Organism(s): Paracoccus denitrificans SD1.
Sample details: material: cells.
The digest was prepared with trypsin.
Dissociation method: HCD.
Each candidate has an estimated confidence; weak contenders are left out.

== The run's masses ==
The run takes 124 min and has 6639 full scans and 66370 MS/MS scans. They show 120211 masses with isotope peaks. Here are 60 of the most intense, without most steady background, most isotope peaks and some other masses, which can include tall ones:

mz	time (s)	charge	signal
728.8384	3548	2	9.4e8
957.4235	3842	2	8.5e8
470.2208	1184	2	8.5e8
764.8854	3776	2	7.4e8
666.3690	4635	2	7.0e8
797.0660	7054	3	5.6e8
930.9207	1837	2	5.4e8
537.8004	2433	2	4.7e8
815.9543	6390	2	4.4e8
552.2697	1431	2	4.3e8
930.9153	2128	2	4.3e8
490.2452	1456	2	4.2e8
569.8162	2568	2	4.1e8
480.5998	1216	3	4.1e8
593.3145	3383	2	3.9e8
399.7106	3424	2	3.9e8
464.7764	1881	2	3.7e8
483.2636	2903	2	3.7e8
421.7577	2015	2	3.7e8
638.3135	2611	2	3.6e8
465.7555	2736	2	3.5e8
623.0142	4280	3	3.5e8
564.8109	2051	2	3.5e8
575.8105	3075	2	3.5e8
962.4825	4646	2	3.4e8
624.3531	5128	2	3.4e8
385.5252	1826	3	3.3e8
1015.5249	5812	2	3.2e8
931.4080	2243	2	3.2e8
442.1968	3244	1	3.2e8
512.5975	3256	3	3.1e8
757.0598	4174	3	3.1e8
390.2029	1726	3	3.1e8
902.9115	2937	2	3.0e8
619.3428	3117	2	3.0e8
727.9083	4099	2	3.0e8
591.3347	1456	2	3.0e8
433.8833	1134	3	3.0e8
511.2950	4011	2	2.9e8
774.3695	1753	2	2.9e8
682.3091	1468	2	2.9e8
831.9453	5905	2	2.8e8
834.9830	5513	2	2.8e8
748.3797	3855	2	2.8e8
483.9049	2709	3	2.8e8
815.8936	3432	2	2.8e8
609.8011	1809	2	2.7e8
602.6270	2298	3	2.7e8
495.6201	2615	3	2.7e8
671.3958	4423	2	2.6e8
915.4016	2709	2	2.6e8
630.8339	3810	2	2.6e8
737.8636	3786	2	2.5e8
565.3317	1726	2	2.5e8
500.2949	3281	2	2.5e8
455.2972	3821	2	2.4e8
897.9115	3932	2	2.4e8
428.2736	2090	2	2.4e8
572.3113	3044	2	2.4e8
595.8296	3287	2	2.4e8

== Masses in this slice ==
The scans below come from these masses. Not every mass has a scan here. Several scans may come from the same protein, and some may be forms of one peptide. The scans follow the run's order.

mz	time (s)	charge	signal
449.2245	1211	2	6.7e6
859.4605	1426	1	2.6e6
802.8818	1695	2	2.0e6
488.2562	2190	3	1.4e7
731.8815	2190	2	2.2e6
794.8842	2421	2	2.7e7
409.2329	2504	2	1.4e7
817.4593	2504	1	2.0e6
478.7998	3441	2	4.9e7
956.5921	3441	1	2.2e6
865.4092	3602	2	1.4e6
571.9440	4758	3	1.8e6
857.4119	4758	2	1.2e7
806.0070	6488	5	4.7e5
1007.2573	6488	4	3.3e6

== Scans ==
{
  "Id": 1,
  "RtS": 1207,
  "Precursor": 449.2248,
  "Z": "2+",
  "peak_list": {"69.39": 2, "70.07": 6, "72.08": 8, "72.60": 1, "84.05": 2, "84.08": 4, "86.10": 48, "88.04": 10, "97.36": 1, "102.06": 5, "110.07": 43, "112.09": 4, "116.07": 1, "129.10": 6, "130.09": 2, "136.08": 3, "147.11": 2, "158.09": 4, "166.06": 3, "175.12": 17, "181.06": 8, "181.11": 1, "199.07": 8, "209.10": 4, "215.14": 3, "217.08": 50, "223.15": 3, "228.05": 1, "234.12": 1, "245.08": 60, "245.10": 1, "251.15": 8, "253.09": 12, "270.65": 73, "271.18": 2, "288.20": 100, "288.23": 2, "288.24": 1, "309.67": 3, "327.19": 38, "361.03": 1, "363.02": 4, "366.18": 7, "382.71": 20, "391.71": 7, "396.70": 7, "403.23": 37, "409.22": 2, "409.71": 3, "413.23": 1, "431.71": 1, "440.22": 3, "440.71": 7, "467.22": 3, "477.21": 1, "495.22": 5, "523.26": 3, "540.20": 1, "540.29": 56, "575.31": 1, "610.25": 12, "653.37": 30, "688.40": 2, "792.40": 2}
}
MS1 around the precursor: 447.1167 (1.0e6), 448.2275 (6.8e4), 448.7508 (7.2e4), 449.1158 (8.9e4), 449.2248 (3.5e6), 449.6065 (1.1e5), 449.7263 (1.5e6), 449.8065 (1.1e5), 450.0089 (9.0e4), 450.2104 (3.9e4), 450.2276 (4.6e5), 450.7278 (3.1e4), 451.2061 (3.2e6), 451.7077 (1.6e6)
Best candidate: DELHDLR, probability 99%
From: Glycine oxidase (Pden_0041, A1AY14)
Fragment assignments: Imm-E-18 (84.05); Imm-L/I (86.10); a1 (88.04); Imm-E (102.06); Imm-H (110.07); Imm-R-17 (112.09); y1-17 (158.09); y1 (175.12); a2 (217.08); int LH-28 (223.15); b2 (245.08); int LH (251.15); int HD (253.09); y4(2+) (270.65); y2-17 (271.18); y2 (288.20); y5(2+) (327.19); int LHD (366.18); y6-18(2+) (382.71); y6(2+) (391.71); y3 (403.23); parent-18(2+) (440.22); parent-17(2+) (440.71); a4 (467.22); b4-18 (477.21); b4 (495.22); y4-17 (523.26); y4 (540.29); b5 (610.25); y5 (653.37)

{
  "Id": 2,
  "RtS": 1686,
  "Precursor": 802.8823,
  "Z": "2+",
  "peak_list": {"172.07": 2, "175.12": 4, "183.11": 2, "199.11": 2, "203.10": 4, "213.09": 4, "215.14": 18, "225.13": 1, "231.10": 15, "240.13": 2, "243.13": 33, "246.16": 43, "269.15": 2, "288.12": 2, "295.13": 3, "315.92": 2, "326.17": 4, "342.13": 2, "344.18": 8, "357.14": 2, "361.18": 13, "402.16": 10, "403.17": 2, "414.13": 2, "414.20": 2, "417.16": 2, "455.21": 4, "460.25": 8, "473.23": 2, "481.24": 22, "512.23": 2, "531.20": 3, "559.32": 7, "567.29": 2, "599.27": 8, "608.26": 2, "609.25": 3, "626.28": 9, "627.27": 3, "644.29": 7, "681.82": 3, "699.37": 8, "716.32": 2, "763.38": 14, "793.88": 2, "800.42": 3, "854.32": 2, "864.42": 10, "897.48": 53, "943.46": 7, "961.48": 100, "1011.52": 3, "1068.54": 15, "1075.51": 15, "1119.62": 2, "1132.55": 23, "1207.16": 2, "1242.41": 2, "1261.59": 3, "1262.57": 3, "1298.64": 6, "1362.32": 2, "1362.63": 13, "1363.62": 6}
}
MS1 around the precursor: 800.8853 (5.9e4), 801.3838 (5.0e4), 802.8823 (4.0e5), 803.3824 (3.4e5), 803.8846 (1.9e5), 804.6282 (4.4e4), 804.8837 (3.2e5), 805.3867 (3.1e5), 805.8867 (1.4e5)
Best candidate: IETEGNPTGM(+15.99)VVDAR, probability 99%
From: Glycine oxidase (Pden_0041, A1AY14)
Fragment assignments: int GN (172.07); y1 (175.12); int PT (199.11); int ET-28 (203.10); int ET-18 (213.09); a2 (215.14); b2-18 (225.13); int ET (231.10); b2 (243.13); y2 (246.16); int TEG (288.12); b3-18 (326.17); b3 (344.18); y3 (361.18); int TEGN (402.16); int ETEG (417.16); b4-18 (455.21); y4 (460.25); b4 (473.23); y9(2+) (481.24); b5-18 (512.23); y5 (559.32); b6-18 (626.28); b6-17 (627.27); b6 (644.29); y13(2+) (681.82); y7-64 (699.37); y7 (763.38); parent-18(2+) (793.88); y8-64 (800.42); y8 (864.42); y9-64 (897.48); y9-18 (943.46); y9 (961.48); y10-64 (1011.52); y11-64 (1068.54); y10 (1075.51); y11 (1132.55); y12 (1261.59); y13-64 (1298.64); y13 (1362.63)

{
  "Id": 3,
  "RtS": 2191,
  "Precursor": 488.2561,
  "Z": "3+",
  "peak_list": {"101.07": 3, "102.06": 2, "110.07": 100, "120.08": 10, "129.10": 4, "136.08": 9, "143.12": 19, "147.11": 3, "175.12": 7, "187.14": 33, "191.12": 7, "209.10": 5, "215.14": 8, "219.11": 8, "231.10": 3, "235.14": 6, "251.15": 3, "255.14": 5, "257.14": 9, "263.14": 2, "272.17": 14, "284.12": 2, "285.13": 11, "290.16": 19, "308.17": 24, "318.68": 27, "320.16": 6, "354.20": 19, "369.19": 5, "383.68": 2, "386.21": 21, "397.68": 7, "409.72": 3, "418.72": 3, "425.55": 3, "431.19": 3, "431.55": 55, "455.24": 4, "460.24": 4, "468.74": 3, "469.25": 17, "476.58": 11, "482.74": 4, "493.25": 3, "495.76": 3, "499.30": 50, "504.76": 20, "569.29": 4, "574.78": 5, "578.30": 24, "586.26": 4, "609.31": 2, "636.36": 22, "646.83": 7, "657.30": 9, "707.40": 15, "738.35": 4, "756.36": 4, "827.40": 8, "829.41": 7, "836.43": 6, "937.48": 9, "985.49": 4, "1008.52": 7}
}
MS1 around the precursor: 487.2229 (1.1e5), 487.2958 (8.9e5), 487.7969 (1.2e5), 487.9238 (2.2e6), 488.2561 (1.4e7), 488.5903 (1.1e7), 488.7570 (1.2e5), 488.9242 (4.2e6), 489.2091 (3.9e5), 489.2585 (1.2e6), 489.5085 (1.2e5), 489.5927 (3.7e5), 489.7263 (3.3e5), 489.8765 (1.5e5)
Best candidate: GLHFATEAHLNPR, probability 99%
From: Glycine oxidase (Pden_0041, A1AY14)
Fragment assignments: Imm-E (102.06); Imm-H (110.07); Imm-F (120.08); a2 (143.12); y1 (175.12); int FA-28 (191.12); int AH (209.10); int FA (219.11); int TE (231.10); int LH (251.15); y2-17 (255.14); int HF-28 (257.14); y2 (272.17); int HF (285.13); b3-18 (290.16); b3 (308.17); y5(2+) (318.68); int FAT (320.16); y6(2+) (354.20); y3-17 (369.19); y3 (386.21); y7-18(2+) (409.72); y7(2+) (418.72); y11(3+) (431.55); b4 (455.24); y8-18(2+) (460.24); y8(2+) (469.25); b9(2+) (482.74); y9-18(2+) (495.76); y4 (499.30); y9(2+) (504.76); y10-18(2+) (569.29); y10(2+) (578.30); b6-18 (609.31); y5 (636.36); y11(2+) (646.83); y6 (707.40); b7-18 (738.35); b7 (756.36); b8 (827.40); y7 (836.43); y8 (937.48); y9 (1008.52)

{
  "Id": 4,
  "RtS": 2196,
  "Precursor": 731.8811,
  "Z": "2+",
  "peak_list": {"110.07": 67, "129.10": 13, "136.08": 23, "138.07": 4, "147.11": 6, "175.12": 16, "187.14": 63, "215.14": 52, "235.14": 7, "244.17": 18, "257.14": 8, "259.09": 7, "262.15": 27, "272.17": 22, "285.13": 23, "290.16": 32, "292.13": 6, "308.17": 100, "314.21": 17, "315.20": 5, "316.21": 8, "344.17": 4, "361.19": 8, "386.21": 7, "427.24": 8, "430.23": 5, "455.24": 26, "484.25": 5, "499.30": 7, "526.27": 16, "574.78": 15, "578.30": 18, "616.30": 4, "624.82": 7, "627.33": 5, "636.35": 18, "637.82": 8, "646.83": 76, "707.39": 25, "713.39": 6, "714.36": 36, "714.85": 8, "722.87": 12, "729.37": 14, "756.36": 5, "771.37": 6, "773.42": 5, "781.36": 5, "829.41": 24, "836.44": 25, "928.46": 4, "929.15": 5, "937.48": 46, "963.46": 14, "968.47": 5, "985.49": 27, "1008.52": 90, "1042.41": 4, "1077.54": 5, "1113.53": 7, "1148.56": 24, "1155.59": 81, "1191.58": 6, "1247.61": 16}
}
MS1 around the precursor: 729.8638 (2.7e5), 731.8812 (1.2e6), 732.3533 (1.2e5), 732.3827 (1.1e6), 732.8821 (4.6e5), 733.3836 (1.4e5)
Same neutral mass as scan 3, at another charge and at about the same time. Shared peaks include scan 3's y4, y5, y6, y7, y8, y9, y10(2+) and y11(2+).
Best candidate: GLHFATEAHLNPR, probability 99%
From: Glycine oxidase (Pden_0041, A1AY14)
Fragment assignments: Imm-H (110.07); y1 (175.12); int HF-28 (257.14); y2 (272.17); int HF (285.13); b3-18 (290.16); b3 (308.17); y3 (386.21); a4 (427.24); b4 (455.24); y4 (499.30); b5 (526.27); y10(2+) (578.30); b6 (627.33); y5 (636.35); y11-18(2+) (637.82); y11(2+) (646.83); y6 (707.39); parent-18(2+) (722.87); b7 (756.36); y7 (836.44); y8 (937.48); y9 (1008.52); b10 (1077.54); y10 (1155.59); b11 (1191.58)

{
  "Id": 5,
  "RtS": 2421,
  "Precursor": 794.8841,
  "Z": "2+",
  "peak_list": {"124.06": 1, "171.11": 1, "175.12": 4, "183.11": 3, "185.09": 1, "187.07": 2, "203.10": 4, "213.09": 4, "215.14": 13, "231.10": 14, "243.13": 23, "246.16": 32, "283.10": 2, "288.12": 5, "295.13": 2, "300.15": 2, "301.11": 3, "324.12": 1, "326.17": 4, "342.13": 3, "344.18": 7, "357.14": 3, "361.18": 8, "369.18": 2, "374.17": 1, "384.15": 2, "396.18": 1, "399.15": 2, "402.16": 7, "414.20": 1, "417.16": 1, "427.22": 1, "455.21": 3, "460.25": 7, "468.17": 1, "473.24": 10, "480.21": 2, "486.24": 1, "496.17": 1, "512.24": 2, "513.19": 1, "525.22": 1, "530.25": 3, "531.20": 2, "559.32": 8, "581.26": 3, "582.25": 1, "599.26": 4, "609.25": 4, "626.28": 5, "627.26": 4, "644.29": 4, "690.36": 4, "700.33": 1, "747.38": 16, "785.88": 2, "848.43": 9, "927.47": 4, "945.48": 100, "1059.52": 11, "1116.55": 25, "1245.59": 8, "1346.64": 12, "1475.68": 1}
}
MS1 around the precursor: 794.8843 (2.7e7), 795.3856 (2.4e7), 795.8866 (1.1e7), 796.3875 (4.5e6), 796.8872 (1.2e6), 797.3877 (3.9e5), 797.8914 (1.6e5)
Against scan 2, the neutral mass is about 16.00 Da lighter. Shared peaks include scan 2's b2, b3, b6, y1, y2, y3, y4 and y5. Shifted by that mass, divided by the ion's charge: scan 2's y7 to 747.38, y8 to 848.43, y9 to 945.48, y9(2+) to 473.24, y10 to 1059.52.
Best candidate: IETEGNPTGMVVDAR, probability 99%
From: Glycine oxidase (Pden_0041, A1AY14)
Fragment assignments: y1 (175.12); int EG (187.07); int ET-28 (203.10); int ET-18 (213.09); a2 (215.14); int ET (231.10); b2 (243.13); y2 (246.16); int EGN-18 (283.10); int TEG (288.12); int EGN (301.11); b3-18 (326.17); b3 (344.18); y3 (361.18); int TEGN (402.16); int ETEG (417.16); b4-18 (455.21); y4 (460.25); y9(2+) (473.24); int PTGMV (486.24); b5-18 (512.24); b5 (530.25); y5 (559.32); b6-18 (626.28); b6-17 (627.26); b6 (644.29); y6 (690.36); y7 (747.38); parent-18(2+) (785.88); y8 (848.43); y9-18 (927.47); y9 (945.48); y10 (1059.52); y11 (1116.55); y12 (1245.59); y13 (1346.64); y14 (1475.68)

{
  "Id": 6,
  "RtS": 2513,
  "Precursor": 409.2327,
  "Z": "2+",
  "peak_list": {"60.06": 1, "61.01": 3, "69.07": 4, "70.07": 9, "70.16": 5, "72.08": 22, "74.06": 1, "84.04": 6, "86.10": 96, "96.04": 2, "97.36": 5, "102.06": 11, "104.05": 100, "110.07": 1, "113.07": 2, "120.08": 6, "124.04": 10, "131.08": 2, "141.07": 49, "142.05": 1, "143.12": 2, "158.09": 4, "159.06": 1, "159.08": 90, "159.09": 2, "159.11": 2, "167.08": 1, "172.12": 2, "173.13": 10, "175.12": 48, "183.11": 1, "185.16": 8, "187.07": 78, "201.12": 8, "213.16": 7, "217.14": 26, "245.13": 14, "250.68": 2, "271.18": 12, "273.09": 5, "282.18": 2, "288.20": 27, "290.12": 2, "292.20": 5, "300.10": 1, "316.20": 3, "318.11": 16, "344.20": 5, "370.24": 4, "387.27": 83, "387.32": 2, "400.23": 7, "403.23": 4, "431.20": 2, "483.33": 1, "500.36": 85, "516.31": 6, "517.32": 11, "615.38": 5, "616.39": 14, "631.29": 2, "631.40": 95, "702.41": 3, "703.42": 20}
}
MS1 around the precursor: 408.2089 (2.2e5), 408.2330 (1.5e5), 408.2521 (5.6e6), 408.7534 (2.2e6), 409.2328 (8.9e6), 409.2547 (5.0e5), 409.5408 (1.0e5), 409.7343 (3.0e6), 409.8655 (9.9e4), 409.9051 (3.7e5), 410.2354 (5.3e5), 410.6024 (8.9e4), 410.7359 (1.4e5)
Best candidate: GEMLVIR, probability 99%
From: Glycine oxidase (Pden_0041, A1AY14)
Fragment assignments: Imm-V (72.08); Imm-E-18 (84.04); Imm-L/I (86.10); Imm-E (102.06); Imm-M (104.05); y1-17 (158.09); a2 (159.08); y1 (175.12); int LV-28 (185.16); b2 (187.07); int LV (213.16); int ML-28 (217.14); int ML (245.13); y4(2+) (250.68); y2-17 (271.18); y2 (288.20); a3 (290.12); b3-18 (300.10); y5(2+) (316.20); b3 (318.11); int MLV (344.20); y3-17 (370.24); y3 (387.27); parent-18(2+) (400.23); b4 (431.20); y4-17 (483.33); y4 (500.36); y5 (631.40)
Likely also present: ISVLIDR, charge 2, m/z 408.25; its peaks: b2 (201.12); y3 (403.23); y4 (516.31); y5 (615.38); y6 (702.41)

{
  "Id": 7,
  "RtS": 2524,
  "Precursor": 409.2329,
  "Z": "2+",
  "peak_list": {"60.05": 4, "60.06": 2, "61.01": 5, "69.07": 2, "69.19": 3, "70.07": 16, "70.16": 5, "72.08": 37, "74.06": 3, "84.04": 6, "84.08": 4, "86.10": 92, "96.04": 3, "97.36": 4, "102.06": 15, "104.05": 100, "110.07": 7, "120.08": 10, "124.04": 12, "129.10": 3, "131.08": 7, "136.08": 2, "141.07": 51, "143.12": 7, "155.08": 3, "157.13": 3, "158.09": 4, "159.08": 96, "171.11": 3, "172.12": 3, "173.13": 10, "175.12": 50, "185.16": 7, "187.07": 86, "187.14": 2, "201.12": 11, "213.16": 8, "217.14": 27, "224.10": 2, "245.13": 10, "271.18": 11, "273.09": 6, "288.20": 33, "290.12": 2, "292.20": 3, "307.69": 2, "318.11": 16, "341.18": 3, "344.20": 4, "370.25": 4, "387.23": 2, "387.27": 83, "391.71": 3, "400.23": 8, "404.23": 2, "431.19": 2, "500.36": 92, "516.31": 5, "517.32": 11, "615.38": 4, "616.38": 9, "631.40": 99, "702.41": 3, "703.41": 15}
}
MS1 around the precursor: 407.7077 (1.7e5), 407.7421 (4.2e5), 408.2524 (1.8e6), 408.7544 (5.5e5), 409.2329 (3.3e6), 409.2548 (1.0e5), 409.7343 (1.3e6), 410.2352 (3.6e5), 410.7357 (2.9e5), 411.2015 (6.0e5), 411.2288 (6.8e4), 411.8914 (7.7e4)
The same precursor as scan 6 and at about the same time. The peaks in common include scan 6's b2, b3, b4, y1, y2, y3, y4 and y5.
Best candidate: GEMLVIR, probability 99%
From: Glycine oxidase (Pden_0041, A1AY14)
Fragment assignments: Imm-V (72.08); Imm-E-18 (84.04); Imm-L/I (86.10); Imm-E (102.06); Imm-M (104.05); y1-17 (158.09); a2 (159.08); y1 (175.12); int LV-28 (185.16); b2 (187.07); int LV (213.16); int ML-28 (217.14); int ML (245.13); y2-17 (271.18); y2 (288.20); a3 (290.12); y5-17(2+) (307.69); b3 (318.11); int MLV (344.20); y3-17 (370.25); y3 (387.27); parent-18(2+) (400.23); b4 (431.19); y4 (500.36); y5 (631.40)

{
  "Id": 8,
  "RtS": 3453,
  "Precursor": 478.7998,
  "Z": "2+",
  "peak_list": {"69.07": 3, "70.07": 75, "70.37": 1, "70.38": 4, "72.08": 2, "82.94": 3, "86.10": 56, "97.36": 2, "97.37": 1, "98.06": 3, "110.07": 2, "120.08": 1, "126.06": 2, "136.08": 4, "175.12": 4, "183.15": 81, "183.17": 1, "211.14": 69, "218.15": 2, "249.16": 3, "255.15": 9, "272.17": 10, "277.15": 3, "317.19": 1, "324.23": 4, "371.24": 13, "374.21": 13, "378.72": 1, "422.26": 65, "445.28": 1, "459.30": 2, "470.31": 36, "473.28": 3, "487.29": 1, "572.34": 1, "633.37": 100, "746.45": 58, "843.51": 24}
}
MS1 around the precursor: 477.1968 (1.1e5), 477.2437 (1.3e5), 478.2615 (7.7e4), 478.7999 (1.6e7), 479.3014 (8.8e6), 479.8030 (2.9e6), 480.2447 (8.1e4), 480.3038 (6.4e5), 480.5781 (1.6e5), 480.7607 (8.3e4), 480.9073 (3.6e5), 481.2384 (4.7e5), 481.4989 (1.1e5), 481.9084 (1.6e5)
Best candidate: IPLYVVPR, probability 99%
From: Glycine oxidase (Pden_0041, A1AY14)
Fragment assignments: Imm-P (70.07); Imm-V (72.08); Imm-L/I (86.10); Imm-Y (136.08); y1 (175.12); a2 (183.15); b2 (211.14); int LY-28 (249.16); y2-17 (255.15); y2 (272.17); int LY (277.15); y5(2+) (317.19); b3 (324.23); y3 (371.24); int PLY (374.21); y7(2+) (422.26); a4 (459.30); y4 (470.31); int PLYV (473.28); b4 (487.29); int PLYVV (572.34); y5 (633.37); y6 (746.45); y7 (843.51)

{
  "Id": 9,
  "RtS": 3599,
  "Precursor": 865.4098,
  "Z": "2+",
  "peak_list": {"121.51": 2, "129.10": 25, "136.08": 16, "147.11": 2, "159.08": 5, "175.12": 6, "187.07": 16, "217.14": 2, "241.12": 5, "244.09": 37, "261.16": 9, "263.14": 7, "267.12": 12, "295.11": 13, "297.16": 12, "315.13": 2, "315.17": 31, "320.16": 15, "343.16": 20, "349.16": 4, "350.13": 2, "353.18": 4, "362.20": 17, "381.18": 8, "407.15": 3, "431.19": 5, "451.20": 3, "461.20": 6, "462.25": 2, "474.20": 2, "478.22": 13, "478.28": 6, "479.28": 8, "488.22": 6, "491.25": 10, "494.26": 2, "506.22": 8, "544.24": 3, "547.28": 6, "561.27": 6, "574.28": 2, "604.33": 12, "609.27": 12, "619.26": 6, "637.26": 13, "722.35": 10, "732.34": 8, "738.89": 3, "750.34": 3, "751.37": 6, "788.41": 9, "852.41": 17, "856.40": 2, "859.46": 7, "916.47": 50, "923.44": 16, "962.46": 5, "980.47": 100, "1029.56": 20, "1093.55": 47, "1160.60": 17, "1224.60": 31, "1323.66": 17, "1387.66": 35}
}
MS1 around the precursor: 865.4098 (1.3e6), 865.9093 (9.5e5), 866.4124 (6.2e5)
Best candidate: GEGVYMIGATM(+15.99)LETGGK, probability 99%
From: Glycine oxidase (Pden_0041, A1AY14)
Fragment assignments: y1-18 (129.10); Imm-Y (136.08); y1 (147.11); a2 (159.08); b2 (187.07); b3 (244.09); y3 (261.16); int VY (263.14); int YM-28 (267.12); int YM (295.11); a4 (315.17); int GVY (320.16); b4 (343.16); y4 (362.20); int GVYM (451.20); b5-18 (488.22); y5 (491.25); b5 (506.22); y11(2+) (547.28); y6 (604.33); a6 (609.27); b6 (637.26); a7 (722.35); b7-18 (732.34); b7 (750.34); y7 (751.37); y8-64 (788.41); y8 (852.41); parent-18(2+) (856.40); y9-64 (859.46); y10-64 (916.47); y9 (923.44); y10-18 (962.46); y10 (980.47); y11-64 (1029.56); y11 (1093.55); y12-64 (1160.60); y12 (1224.60); y13-64 (1323.66); y13 (1387.66)

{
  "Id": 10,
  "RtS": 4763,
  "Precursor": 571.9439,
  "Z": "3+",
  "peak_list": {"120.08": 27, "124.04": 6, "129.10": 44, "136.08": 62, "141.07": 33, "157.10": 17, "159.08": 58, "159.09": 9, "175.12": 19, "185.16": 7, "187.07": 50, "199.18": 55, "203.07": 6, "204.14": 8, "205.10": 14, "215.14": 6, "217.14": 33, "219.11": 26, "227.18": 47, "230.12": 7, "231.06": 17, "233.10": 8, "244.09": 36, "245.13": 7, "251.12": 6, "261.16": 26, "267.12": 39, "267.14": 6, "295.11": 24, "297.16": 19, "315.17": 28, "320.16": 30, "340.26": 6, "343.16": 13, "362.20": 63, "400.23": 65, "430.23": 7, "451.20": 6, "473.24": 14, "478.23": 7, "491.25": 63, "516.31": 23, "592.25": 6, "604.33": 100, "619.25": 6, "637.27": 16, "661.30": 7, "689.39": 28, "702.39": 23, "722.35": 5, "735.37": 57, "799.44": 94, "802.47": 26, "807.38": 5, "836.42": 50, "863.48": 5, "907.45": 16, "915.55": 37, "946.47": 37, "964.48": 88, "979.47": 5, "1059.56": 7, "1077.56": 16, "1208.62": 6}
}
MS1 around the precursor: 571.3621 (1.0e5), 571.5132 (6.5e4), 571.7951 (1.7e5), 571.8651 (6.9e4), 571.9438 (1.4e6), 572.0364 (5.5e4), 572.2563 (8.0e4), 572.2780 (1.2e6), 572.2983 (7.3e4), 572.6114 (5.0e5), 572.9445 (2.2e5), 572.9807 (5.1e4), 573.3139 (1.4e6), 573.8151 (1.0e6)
Compared with scan 9, this peptide measures about 16.00 Da lighter. Shared peaks include scan 9's b2, b3, b4, b6, y3, y4, y5 and y6. Moved by the same mass: scan 9's y7 to 735.37, y8 to 836.42, y9 to 907.45, y10 to 964.48, y11 to 1077.56.
Best candidate: GEGVYMIGATMLETGGK, probability 99%
From: Glycine oxidase (Pden_0041, A1AY14)
Fragment assignments: y1-18 (129.10); Imm-Y (136.08); int GV (157.10); a2 (159.08); b2 (187.07); y2 (204.14); int TM-28 (205.10); int MI-28 (217.14); int GAT (230.12); int TM (233.10); b3 (244.09); int MI (245.13); y3 (261.16); int YM-28 (267.12); int YM (295.11); a4 (315.17); int GVY (320.16); b4 (343.16); y4 (362.20); int GVYM (451.20); y5-18 (473.24); y5 (491.25); y6 (604.33); b6-18 (619.25); b6 (637.27); y7 (735.37); b8 (807.38); y8 (836.42); y9 (907.45); y10-18 (946.47); y10 (964.48); y11-18 (1059.56); y11 (1077.56)
Likely also present: LLLLTDVAGVK, charge 2, m/z 571.36; its peaks: b2 (227.18); b3 (340.26); y7 (689.39); y8 (802.47); y9 (915.55)

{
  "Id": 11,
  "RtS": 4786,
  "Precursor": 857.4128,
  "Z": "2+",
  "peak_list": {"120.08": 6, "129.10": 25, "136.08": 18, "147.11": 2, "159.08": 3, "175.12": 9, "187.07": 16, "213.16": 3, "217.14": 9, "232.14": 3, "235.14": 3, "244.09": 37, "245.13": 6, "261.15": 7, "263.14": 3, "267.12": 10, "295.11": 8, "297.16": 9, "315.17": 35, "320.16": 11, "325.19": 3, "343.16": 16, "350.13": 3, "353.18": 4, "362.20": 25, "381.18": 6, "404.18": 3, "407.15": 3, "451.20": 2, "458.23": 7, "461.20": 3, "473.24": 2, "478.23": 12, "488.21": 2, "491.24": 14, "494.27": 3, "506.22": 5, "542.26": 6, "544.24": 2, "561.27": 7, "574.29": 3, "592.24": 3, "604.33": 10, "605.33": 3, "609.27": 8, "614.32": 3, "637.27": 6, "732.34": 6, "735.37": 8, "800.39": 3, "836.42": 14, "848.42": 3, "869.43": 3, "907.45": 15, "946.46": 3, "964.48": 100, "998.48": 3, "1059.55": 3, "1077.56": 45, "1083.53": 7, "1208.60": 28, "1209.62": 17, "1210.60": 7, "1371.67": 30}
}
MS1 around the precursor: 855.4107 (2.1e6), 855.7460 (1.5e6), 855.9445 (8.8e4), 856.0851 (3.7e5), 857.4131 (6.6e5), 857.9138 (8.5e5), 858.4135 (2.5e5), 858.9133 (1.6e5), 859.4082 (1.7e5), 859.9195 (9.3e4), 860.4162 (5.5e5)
Same neutral mass as scan 10, in a different charge state and at about the same time. Recurring here: that scan's y4, y5, y6, y7, y8, y9, y10 and y11.
Best candidate: GEGVYMIGATMLETGGK, probability 99%
From: Glycine oxidase (Pden_0041, A1AY14)
Fragment assignments: y1-18 (129.10); Imm-Y (136.08); y1 (147.11); a2 (159.08); b2 (187.07); int MI-28 (217.14); int VY-28 (235.14); b3 (244.09); int MI (245.13); y3 (261.15); int VY (263.14); int YM-28 (267.12); int YM (295.11); a4 (315.17); int GVY (320.16); b4 (343.16); y4 (362.20); int GVYM (451.20); y5-18 (473.24); a5 (478.23); b5-18 (488.21); y5 (491.24); b5 (506.22); y6 (604.33); a6 (609.27); b6 (637.27); b7-18 (732.34); y7 (735.37); y8 (836.42); y9 (907.45); y10-18 (946.46); y10 (964.48); y11-18 (1059.55); y11 (1077.56); y12 (1208.60); y13 (1371.67)

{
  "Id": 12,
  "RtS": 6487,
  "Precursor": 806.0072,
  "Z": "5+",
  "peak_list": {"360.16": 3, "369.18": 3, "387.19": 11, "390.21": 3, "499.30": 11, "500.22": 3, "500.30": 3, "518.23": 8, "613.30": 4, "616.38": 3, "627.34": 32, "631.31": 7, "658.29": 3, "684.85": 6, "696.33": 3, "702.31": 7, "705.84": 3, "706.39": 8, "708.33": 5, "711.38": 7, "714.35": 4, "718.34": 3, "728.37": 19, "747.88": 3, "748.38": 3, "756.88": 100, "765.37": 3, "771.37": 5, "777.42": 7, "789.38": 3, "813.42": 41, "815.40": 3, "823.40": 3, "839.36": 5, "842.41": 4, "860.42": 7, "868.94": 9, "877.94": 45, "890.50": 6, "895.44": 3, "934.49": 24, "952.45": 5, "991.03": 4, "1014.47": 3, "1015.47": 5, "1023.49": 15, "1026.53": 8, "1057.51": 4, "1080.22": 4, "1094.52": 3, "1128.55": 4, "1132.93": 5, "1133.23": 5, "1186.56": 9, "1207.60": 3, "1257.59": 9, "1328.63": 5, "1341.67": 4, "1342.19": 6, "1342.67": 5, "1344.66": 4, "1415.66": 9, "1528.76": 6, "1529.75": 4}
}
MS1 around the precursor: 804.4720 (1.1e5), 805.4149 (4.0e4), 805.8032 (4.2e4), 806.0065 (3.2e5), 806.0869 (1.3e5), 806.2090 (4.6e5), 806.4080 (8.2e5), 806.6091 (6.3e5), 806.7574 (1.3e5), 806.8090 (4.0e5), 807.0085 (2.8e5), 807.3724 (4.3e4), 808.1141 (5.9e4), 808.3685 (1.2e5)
Best candidate: SAVEMLSAAYALHPGFAEAEILELGSDARPAFPDNLPR, probability 99%
From: Glycine oxidase (Pden_0041, A1AY14)
Fragment assignments: int VEM (360.16); b4-18 (369.18); b4 (387.19); y4 (499.30); b5-18 (500.22); b5 (518.23); b6-18 (613.30); y11(2+) (627.34); b6 (631.31); y12(2+) (684.85); y6 (711.38); b7 (718.34); y13(2+) (728.37); y14-18(2+) (747.88); y14-18(2+)+i (748.38); y14(2+) (756.88); b8-18 (771.37); b8 (789.38); y15(2+) (813.42); b16(2+) (823.40); b9-18 (842.41); b9 (860.42); y16-18(2+) (868.94); y16(2+) (877.94); y17(2+) (934.49); y18(2+) (991.03); b10 (1023.49); y9 (1026.53); b11 (1094.52); b12 (1207.60); y25(2+) (1341.67); parent(3+) (1342.67); b13 (1344.66)

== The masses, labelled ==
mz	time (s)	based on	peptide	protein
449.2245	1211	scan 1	DELHDLR	Glycine oxidase (A1AY14)
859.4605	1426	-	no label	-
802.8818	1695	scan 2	IETEGNPTGM(+15.99)VVDAR	Glycine oxidase (A1AY14)
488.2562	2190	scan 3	GLHFATEAHLNPR	Glycine oxidase (A1AY14)
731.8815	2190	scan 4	GLHFATEAHLNPR	Glycine oxidase (A1AY14)
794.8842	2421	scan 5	IETEGNPTGMVVDAR	Glycine oxidase (A1AY14)
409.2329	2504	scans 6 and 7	GEMLVIR	Glycine oxidase (A1AY14)
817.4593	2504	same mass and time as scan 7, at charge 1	GEMLVIR	Glycine oxidase (A1AY14)
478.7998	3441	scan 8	IPLYVVPR	Glycine oxidase (A1AY14)
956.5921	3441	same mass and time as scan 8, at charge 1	IPLYVVPR	Glycine oxidase (A1AY14)
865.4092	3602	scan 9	GEGVYMIGATM(+15.99)LETGGK	Glycine oxidase (A1AY14)
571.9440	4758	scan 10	GEGVYMIGATMLETGGK	Glycine oxidase (A1AY14)
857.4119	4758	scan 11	GEGVYMIGATMLETGGK	Glycine oxidase (A1AY14)
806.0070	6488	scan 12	SAVEMLSAAYALHPGFAEAEILELGSDARPAFPDNLPR	Glycine oxidase (A1AY14)
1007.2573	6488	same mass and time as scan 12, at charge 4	SAVEMLSAAYALHPGFAEAEILELGSDARPAFPDNLPR	Glycine oxidase (A1AY14)

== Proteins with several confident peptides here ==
- Scans 1, 2, 3, 4, 5, 6, 7, 8, 9, 10, 11 and 12: 7 peptides of Glycine oxidase (Pden_0041, A1AY14). These scans cover residues 129-141, 158-172, 178-184, 188-194, 211-235 and 242-279 of its 325 residues.